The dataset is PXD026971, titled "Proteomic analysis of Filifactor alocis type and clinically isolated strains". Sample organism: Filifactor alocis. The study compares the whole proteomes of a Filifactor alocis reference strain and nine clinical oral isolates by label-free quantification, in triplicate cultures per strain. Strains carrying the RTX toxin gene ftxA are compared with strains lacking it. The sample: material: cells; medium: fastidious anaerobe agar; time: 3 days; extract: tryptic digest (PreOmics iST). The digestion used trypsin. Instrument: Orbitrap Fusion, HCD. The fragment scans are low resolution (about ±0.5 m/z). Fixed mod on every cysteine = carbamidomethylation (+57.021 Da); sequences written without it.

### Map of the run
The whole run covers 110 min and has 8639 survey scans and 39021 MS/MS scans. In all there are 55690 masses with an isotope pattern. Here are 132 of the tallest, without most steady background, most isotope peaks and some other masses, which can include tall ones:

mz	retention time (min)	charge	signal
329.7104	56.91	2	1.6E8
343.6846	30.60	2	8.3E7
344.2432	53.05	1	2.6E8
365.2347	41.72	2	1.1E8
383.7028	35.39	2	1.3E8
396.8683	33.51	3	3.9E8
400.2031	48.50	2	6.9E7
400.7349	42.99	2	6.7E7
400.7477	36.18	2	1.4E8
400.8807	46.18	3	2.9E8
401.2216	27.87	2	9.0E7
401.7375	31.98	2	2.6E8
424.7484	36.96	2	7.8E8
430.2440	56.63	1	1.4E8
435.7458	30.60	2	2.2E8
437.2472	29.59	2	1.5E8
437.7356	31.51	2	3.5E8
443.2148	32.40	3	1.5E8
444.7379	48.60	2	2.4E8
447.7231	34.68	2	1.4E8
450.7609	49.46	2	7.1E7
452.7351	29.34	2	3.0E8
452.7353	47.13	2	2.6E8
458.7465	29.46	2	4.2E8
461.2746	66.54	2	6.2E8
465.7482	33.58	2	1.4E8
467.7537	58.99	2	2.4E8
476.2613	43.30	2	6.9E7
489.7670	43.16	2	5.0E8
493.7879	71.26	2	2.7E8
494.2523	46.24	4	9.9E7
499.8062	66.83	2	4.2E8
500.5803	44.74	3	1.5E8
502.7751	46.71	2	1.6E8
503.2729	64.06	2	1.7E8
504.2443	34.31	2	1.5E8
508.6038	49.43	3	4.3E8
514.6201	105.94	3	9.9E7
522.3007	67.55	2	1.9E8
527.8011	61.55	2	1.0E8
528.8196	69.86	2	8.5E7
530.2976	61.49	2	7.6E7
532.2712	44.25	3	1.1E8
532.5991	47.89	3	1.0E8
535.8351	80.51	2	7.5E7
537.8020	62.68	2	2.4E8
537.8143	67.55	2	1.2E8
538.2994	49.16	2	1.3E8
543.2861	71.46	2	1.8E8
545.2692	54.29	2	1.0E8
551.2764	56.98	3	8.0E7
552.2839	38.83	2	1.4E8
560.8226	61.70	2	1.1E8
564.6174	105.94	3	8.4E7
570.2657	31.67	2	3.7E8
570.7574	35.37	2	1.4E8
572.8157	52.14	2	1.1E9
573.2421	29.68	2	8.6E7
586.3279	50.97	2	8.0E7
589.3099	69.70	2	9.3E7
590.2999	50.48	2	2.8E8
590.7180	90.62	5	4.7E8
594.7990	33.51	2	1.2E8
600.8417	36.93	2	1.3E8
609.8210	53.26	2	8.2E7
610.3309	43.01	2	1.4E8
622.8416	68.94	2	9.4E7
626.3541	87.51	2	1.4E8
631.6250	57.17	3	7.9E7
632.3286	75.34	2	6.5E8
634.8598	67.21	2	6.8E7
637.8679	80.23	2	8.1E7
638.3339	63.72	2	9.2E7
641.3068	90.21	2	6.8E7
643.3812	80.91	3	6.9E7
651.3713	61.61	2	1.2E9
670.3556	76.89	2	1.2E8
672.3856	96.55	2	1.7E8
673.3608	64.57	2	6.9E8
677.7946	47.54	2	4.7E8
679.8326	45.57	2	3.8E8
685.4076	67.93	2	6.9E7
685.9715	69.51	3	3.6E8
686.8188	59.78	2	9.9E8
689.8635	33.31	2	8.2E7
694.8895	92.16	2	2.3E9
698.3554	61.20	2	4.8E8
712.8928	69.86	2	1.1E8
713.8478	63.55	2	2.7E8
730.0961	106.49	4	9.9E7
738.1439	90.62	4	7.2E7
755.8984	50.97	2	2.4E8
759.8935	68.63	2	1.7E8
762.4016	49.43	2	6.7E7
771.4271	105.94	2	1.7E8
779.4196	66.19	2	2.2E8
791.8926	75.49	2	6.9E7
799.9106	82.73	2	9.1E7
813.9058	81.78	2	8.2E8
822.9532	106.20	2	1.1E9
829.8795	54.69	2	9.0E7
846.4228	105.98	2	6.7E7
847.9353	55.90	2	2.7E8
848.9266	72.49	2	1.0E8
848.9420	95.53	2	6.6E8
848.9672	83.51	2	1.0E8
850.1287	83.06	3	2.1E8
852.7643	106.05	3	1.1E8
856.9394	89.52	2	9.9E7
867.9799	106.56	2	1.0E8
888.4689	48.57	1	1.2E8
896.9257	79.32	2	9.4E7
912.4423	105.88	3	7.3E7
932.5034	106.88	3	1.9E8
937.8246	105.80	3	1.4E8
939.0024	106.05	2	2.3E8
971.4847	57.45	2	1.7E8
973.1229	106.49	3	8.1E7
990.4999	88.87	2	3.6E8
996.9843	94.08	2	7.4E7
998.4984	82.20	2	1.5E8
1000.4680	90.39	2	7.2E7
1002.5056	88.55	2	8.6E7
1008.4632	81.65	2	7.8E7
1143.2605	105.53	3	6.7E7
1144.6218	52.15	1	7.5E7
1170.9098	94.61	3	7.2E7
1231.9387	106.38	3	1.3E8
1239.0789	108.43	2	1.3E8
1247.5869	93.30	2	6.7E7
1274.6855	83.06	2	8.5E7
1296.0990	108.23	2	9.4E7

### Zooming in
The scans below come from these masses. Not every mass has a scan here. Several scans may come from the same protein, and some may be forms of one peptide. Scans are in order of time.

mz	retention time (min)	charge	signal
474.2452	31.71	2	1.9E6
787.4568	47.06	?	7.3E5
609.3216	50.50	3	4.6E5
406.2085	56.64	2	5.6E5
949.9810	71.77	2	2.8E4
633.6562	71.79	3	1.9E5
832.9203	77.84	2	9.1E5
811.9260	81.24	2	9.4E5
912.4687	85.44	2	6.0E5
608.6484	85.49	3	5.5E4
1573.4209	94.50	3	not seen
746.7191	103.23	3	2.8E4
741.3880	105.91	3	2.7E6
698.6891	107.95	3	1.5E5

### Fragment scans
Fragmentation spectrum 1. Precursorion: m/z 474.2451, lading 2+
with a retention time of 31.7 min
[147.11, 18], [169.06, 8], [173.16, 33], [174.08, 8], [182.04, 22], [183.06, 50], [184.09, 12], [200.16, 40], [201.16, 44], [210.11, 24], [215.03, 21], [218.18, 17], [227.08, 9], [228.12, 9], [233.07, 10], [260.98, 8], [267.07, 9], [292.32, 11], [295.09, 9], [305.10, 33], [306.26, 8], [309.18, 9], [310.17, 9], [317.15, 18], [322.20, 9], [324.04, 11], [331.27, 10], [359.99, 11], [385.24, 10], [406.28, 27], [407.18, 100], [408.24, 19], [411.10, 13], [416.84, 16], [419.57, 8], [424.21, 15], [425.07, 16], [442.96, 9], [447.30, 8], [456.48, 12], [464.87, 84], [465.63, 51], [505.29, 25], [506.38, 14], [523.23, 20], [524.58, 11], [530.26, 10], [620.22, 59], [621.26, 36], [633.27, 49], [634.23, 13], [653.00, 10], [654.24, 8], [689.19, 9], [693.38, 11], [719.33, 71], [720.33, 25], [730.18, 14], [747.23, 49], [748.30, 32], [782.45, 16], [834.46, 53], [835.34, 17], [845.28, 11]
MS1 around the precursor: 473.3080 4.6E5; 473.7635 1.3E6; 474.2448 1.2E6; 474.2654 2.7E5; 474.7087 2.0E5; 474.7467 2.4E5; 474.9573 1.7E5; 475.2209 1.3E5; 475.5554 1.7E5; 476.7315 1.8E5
Explained peaks: 147.11 (y1 +K); 310.17 (y2 +Y); 407.18 (y3 +P); 633.27 (y5 +PE); 317.15 (y5 2+); 747.23 (y6 +N); 834.46 (y7 +S); 201.16 (b2 +LS); 183.06 (b2-H2O); 523.23 (b5-H2O); 173.16 (a2); 464.87 (precursor-H2O 2+); 408.24 (y3 isotope); 634.23 (y5 isotope); 835.34 (y7 isotope)
Interpretation: LSNPEPYK
Confidence: 0.99
From: Nicotinate phosphoribosyltransferase (pncB, D6GR96)

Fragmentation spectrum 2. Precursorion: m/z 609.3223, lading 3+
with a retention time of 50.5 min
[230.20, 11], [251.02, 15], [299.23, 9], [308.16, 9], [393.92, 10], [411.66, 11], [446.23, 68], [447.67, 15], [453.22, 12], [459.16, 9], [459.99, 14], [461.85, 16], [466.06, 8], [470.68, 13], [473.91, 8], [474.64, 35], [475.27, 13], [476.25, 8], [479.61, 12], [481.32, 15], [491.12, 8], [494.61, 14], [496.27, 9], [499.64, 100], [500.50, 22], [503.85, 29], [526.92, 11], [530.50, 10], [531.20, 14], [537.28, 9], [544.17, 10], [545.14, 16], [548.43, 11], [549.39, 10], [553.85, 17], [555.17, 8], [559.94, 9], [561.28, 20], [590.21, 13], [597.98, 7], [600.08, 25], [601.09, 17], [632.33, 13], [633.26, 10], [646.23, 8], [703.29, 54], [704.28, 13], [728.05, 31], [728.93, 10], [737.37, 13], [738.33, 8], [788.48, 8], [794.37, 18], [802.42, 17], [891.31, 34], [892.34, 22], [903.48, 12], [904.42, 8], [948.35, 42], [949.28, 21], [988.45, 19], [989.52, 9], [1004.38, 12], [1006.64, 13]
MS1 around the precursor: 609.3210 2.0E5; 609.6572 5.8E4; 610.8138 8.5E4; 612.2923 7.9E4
Explained peaks: 446.23 (y4); 561.28 (y5 +D); 632.33 (y6 +A); 703.29 (y7 +A); 802.42 (y8 +V); 903.48 (y9 +T); 788.48 (y15 2+); 411.66 (b7 2+); 597.98 (b11 2+); 453.22 (b8-H2O 2+); 503.85 (b9-H2O 2+); 794.37 (a7); 704.28 (y7 isotope); 904.42 (y9 isotope)
Interpretation: LHIGHTYTTVAADAISR
Confidence: 0.99
From: Methionine--tRNA ligase (metG, D6GRZ5)

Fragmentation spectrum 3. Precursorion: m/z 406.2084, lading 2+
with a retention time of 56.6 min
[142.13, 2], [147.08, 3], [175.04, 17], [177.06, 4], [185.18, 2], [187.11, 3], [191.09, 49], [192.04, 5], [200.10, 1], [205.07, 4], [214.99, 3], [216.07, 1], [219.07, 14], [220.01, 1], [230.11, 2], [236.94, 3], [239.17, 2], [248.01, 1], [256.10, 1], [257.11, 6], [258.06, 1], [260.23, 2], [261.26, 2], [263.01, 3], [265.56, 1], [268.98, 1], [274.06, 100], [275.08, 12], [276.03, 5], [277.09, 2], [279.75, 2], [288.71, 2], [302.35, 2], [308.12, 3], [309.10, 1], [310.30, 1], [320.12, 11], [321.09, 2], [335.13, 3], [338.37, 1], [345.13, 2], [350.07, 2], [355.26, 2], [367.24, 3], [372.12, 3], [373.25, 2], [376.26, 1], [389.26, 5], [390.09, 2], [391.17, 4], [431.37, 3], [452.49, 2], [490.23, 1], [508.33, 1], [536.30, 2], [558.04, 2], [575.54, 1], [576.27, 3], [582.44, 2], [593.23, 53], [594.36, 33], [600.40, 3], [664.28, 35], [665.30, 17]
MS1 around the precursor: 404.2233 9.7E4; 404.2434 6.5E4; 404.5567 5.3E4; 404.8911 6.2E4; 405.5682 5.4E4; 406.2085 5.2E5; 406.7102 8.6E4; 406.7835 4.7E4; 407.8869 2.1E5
Explained peaks: 175.04 (y1 +R); 274.06 (y2 +V); 389.26 (y3 +D); 536.30 (y4 +F); 593.23 (y5 +G); 664.28 (y6 +A); 219.07 (b2 +FA); 276.03 (b3 +G); 257.11 (y2-NH3); 372.12 (y3-NH3); 576.27 (y5-NH3); 191.09 (a2); 665.30 (y6 isotope)
Interpretation: FAGFDVR
Confidence: 0.99
From: Methionine--tRNA ligase (metG, D6GRZ5)

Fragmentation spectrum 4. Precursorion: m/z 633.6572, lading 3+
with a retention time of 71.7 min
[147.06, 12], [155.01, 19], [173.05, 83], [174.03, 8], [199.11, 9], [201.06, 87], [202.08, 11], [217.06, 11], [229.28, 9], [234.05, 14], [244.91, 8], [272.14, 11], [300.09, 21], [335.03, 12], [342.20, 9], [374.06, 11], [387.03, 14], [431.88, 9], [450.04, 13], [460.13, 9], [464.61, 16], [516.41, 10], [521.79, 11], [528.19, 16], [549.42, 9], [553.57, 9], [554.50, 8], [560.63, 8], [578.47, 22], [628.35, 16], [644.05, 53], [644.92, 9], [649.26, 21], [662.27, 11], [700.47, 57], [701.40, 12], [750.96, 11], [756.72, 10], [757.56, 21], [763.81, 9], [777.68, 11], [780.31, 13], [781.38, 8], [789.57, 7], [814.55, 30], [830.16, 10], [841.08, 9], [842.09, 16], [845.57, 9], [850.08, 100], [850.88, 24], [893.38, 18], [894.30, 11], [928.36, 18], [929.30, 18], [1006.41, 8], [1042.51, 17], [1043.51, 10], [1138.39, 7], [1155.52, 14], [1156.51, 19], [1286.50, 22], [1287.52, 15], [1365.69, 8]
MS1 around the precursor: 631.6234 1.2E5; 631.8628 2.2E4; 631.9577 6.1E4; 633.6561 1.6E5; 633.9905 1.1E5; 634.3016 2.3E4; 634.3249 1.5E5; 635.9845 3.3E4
Explained peaks: 147.06 (y1 +K); 234.05 (y2 +S); 335.03 (y3 +T); 450.04 (y4 +D); 662.27 (y6 +IV); 928.36 (y8 +HE); 464.61 (y8 2+); 1042.51 (y9 +N); 521.79 (y9 2+); 1155.52 (y10 +L); 578.47 (y10 2+); 1286.50 (y11 +M); 644.05 (y11 2+); 700.47 (y12 2+ +I); 756.72 (y13 2+ +L); 814.55 (y14 2+ +D); 850.08 (y15 2+ +A); 201.06 (b2 +AE); 272.14 (b3 +A); 387.03 (b4 +D); 217.06 (y2-NH3); 1138.39 (y10-NH3); 173.05 (a2); 1043.51 (y9 isotope); 1287.52 (y11 isotope)
Interpretation: AEADLIMLNHEIVDTSK
Confidence: 0.99
From: Nicotinate phosphoribosyltransferase (pncB, D6GR96)

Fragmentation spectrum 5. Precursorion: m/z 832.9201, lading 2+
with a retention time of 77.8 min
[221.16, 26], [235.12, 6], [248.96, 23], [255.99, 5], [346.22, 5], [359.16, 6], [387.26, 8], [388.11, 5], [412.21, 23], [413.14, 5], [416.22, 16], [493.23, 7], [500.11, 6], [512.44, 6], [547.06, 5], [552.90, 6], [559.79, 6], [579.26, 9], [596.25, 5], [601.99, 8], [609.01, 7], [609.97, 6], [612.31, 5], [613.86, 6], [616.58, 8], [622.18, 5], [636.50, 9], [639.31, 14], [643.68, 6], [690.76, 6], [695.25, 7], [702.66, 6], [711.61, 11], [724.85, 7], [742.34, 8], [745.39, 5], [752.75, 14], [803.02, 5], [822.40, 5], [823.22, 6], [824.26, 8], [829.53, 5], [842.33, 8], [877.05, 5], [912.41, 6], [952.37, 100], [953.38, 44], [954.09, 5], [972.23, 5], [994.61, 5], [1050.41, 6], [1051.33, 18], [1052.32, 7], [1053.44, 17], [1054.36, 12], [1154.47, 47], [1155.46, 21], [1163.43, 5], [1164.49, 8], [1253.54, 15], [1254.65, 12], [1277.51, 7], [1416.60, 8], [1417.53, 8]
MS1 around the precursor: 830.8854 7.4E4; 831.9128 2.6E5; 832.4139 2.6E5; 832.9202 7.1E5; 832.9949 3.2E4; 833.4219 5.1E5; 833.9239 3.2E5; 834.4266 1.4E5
Explained peaks: 416.22 (y4); 579.26 (y5 +Y); 742.34 (y6 +Y); 952.37 (y8 +PI); 1053.44 (y9 +T); 1154.47 (y10 +T); 1253.54 (y11 +V); 1416.60 (y12 +Y); 248.96 (b2 +TF); 412.21 (b3 +Y); 612.31 (b5 +VT); 493.23 (b4-H2O); 695.25 (b6-H2O); 221.16 (a2); 413.14 (b3 isotope); 953.38 (y8 isotope); 1054.36 (y9 isotope); 1155.46 (y10 isotope); 1254.65 (y11 isotope); 1417.53 (y12 isotope)
Interpretation: TFYVTTPIYYPSGR
Confidence: 0.99
From: Methionine--tRNA ligase (metG, D6GRZ5)

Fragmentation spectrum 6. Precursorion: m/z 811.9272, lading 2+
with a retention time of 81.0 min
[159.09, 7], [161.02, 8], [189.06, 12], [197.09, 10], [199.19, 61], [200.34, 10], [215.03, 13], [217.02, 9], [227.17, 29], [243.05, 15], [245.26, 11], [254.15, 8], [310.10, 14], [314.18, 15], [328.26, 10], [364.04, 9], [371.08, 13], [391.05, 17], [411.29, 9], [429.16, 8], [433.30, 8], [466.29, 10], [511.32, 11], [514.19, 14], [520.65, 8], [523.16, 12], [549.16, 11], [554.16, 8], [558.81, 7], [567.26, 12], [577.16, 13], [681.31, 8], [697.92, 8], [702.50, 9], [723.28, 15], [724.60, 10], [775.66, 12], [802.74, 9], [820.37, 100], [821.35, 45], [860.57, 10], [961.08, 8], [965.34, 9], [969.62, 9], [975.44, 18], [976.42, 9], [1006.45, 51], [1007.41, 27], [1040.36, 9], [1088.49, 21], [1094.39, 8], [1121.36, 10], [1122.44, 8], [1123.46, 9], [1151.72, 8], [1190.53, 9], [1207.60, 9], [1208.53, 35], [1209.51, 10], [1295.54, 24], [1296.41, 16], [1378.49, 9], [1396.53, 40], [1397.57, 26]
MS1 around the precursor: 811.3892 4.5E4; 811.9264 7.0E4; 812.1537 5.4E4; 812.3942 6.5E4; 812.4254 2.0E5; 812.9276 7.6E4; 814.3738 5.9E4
Explained peaks: 466.29 (y4); 523.16 (y5 +G); 723.28 (y7 +SL); 820.37 (y8 +P); 1006.45 (y9 +W); 1121.36 (y10 +D); 1208.53 (y11 +S); 1295.54 (y12 +S); 1396.53 (y13 +T); 227.17 (b2 +LI); 328.26 (b3 +T); 1190.53 (y11-H2O); 199.19 (a2); 310.10 (y2 or b3-H2O); 802.74 (precursor-H2O 2+); 159.09 (Imm-W); 821.35 (y8 isotope); 1007.41 (y9 isotope); 1122.44 (y10 isotope); 1209.51 (y11 isotope); 1296.41 (y12 isotope); 1397.57 (y13 isotope)
Interpretation: LITSSDWPSLGGVYK
Confidence: 0.99
From: Nicotinate phosphoribosyltransferase (pncB, D6GR96)

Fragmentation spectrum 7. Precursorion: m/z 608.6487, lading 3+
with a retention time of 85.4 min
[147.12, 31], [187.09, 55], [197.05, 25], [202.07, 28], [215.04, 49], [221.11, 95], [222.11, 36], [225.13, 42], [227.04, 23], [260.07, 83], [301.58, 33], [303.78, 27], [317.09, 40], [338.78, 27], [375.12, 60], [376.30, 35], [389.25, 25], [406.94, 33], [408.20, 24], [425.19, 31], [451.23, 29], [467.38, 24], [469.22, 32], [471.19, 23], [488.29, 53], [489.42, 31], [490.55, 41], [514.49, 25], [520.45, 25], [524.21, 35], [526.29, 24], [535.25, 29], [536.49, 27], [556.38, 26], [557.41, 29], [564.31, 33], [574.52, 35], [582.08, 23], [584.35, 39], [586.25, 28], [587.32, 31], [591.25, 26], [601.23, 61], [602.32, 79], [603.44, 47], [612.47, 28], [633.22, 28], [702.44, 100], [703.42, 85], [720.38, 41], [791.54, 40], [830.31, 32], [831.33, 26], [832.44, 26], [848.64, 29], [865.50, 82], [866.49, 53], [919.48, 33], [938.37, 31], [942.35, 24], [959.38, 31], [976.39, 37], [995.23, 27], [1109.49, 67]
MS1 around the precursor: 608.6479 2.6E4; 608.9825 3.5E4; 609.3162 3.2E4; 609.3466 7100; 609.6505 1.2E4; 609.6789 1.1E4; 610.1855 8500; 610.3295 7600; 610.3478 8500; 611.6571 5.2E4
Explained peaks: 147.12 (y1 +K); 260.07 (y2 +L); 375.12 (y3 +D); 488.29 (y4 +I); 601.23 (y5 +L); 702.44 (y6 +T); 865.50 (y7 +Y); 1109.49 (y9 +DE); 215.04 (b2 +IT); 602.32 (b6); 830.31 (b8 +LD); 959.38 (b9 +E); 612.47 (b11 2+ +YT); 197.05 (b2-H2O); 187.09 (a2); 471.19 (y4-NH3 or b9-H2O 2+); 866.49 (y7 isotope)
Interpretation: ITASNDLDEYTLIDLK
Confidence: 0.99
From: Nicotinate phosphoribosyltransferase (pncB, D6GR96)

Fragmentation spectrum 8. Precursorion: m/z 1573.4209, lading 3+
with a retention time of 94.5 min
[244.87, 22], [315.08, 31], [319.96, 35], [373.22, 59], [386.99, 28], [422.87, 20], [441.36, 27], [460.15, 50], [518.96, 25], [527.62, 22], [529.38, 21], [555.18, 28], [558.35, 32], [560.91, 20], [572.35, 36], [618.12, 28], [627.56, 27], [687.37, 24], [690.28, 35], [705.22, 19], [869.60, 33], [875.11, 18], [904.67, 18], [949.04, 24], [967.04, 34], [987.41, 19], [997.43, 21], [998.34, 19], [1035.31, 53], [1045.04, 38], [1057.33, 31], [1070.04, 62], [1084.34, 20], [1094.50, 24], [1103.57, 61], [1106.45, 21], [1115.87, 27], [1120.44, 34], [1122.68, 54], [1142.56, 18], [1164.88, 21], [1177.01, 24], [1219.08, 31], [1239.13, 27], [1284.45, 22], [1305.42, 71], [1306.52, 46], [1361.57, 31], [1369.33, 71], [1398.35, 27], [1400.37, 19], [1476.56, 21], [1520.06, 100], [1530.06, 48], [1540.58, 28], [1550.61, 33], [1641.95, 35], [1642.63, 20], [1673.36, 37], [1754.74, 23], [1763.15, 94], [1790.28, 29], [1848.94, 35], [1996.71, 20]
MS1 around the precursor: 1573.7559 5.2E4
Explained peaks: no ion series assigned
Interpretation: no reliable match

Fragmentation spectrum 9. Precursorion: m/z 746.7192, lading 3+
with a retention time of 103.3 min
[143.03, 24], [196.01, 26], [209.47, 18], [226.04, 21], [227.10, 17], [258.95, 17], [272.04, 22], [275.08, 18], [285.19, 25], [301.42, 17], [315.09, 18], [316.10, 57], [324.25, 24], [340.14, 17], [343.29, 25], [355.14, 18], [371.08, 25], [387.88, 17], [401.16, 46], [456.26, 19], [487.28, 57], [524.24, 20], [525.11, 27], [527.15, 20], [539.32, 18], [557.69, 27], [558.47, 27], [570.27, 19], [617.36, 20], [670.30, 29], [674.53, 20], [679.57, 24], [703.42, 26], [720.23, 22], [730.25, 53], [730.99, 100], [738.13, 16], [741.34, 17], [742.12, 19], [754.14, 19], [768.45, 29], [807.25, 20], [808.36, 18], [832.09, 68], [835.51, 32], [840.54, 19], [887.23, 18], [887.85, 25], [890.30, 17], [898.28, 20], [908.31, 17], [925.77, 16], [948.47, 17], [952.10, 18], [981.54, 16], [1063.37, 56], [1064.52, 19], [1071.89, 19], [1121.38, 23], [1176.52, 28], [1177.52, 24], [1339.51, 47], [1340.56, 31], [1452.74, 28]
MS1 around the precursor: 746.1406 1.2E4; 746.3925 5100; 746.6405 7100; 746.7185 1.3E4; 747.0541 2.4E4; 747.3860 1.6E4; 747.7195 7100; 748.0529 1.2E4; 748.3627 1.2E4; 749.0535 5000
Explained peaks: 275.08 (y2 +KK); 703.42 (y6); 948.47 (y8 +NM); 1063.37 (y9 +D); 1176.52 (y10 +L); 1339.51 (y11 +Y); 670.30 (y11 2+); 1452.74 (y12 +I); 832.09 (y14 2+ +PI); 981.54 (y17 2+ +GLE); 768.45 (b13 2+); 925.77 (b16 2+ +ISD); 371.08 (y3-NH3); 258.95 (b2-H2O); 316.10 (b3-H2O); 1064.52 (y9 isotope); 1177.52 (y10 isotope); 1340.56 (y11 isotope)
Interpretation: EM[+15.9949]GLEPIIYLDNMISDIKK
Confidence: 0.99
From: Methionine--tRNA ligase (metG, D6GRZ5)

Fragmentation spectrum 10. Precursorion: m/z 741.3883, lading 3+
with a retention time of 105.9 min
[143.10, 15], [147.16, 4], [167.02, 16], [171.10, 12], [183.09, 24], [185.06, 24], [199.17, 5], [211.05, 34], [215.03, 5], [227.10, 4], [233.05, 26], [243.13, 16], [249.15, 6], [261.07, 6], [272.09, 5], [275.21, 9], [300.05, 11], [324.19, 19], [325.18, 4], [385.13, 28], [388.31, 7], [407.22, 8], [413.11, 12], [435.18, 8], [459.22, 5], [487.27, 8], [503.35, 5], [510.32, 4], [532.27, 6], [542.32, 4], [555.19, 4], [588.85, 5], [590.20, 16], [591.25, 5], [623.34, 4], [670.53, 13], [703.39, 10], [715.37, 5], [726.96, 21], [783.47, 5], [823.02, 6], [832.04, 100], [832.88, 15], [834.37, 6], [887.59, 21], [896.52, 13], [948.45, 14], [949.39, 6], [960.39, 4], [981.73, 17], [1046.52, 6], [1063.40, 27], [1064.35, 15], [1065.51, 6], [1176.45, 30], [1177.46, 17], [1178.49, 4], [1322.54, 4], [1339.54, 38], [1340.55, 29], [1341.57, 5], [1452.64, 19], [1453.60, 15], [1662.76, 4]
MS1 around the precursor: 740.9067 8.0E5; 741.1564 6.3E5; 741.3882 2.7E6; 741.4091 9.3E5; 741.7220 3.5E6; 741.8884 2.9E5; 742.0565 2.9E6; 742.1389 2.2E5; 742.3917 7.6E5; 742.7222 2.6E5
Relative to scan 9, this peptide measures about 15.99 Da lighter. Recurring here: scan 9's y8, y9, y10, y11, y11 2+, y12, y14 2+ and y17 2+.
Explained peaks: 147.16 (y1 +K); 275.21 (y2 +K); 388.31 (y3 +I); 503.35 (y4 +D); 590.20 (y5 +S); 703.39 (y6 +I); 834.37 (y7 +M); 948.45 (y8 +N); 1063.40 (y9 +D); 532.27 (y9 2+); 1176.45 (y10 +L); 588.85 (y10 2+); 1339.54 (y11 +Y); 670.53 (y11 2+); 1452.64 (y12 +I); 726.96 (y12 2+); 783.47 (y13 2+ +I); 1662.76 (y14 +P); 832.04 (y14 2+); 555.19 (y14 3+); 896.52 (y15 2+ +E); 981.73 (y17 2+ +GL); 261.07 (b2 +EM); 1322.54 (y11-NH3); 823.02 (y14-H2O 2+); 887.59 (y15-H2O 2+); 300.05 (b3-H2O); 413.11 (b4-H2O); 233.05 (a2); 591.25 (y5 isotope); 949.39 (y8 isotope); 1064.35 (y9 isotope); 1177.46 (y10 isotope); 1340.55 (y11 isotope); 1453.60 (y12 isotope)
Interpretation: EMGLEPIIYLDNMISDIKK
Confidence: 0.99
From: Methionine--tRNA ligase (metG, D6GRZ5)

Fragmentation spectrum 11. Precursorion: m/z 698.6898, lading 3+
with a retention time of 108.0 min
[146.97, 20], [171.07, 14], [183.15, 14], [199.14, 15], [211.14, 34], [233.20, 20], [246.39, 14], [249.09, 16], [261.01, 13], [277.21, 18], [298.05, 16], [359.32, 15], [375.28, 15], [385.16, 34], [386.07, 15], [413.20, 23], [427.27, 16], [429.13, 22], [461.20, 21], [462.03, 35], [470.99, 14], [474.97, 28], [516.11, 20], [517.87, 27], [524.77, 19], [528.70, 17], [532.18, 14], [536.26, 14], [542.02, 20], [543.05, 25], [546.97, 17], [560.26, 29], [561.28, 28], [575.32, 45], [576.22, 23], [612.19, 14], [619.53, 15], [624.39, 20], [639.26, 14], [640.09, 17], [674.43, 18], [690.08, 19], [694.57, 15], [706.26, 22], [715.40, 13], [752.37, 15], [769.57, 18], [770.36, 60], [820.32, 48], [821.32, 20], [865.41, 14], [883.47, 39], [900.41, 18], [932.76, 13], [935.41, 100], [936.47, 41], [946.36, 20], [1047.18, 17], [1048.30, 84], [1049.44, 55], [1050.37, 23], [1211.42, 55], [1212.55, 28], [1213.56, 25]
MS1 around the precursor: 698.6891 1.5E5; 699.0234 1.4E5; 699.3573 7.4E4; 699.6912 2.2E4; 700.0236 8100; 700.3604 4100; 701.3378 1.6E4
Against scan 10, this peptide measures about 128.10 Da lighter. The peaks in common include scan 10's b2 and y1. Moved by the same mass: that scan's y4 to 375.28 (y3 here), y5 to 462.03 (y4 here), y6 to 575.32 (y5 here), y7 to 706.26 (y6 here), y8 to 820.32 (y7 here).
Explained peaks: 146.97 (y1 +K); 375.28 (y3 +DI); 462.03 (y4 +S); 575.32 (y5 +I); 706.26 (y6 +M); 820.32 (y7 +N); 935.41 (y8 +D); 1048.30 (y9 +L); 524.77 (y9 2+); 1211.42 (y10 +Y); 261.01 (b2 +EM); 560.26 (b5 +GLE); 770.36 (b7 +PI); 883.47 (b8 +I); 413.20 (b4-H2O); 639.26 (b6-H2O); 752.37 (b7-H2O); 865.41 (b8-H2O); 532.18 (a5); 821.32 (y7 isotope); 936.47 (y8 isotope); 1049.44 (y9 isotope); 1212.55 (y10 isotope)
Interpretation: EMGLEPIIYLDNMISDIK
Confidence: 0.99
From: Methionine--tRNA ligase (metG, D6GRZ5)

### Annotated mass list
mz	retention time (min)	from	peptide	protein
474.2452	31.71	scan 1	LSNPEPYK	pncB
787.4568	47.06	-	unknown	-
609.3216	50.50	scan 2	LHIGHTYTTVAADAISR	metG
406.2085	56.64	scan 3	FAGFDVR	metG
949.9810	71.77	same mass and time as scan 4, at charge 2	AEADLIMLNHEIVDTSK	pncB
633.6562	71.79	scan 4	AEADLIMLNHEIVDTSK	pncB
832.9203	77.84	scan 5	TFYVTTPIYYPSGR	metG
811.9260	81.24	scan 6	LITSSDWPSLGGVYK	pncB
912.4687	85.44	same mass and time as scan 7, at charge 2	ITASNDLDEYTLIDLK	pncB
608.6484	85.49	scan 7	ITASNDLDEYTLIDLK	pncB
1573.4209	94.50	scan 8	unknown	-
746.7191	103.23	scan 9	EM[+15.9949]GLEPIIYLDNMISDIKK	metG
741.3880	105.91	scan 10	EMGLEPIIYLDNMISDIKK	metG
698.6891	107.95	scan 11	EMGLEPIIYLDNMISDIK	metG

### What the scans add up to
- Scans 1, 4, 6 and 7: 4 peptides of Nicotinate phosphoribosyltransferase (pncB, D6GR96). These scans cover residues 285-300, 315-329, 371-387 and 449-456 of its 480 residues.
- Scans 2, 3, 5, 9, 10 and 11: 5 peptides of Methionine--tRNA ligase (metG, D6GRZ5). These scans cover residues 5-35, 39-45 and 63-81 of its 642 residues.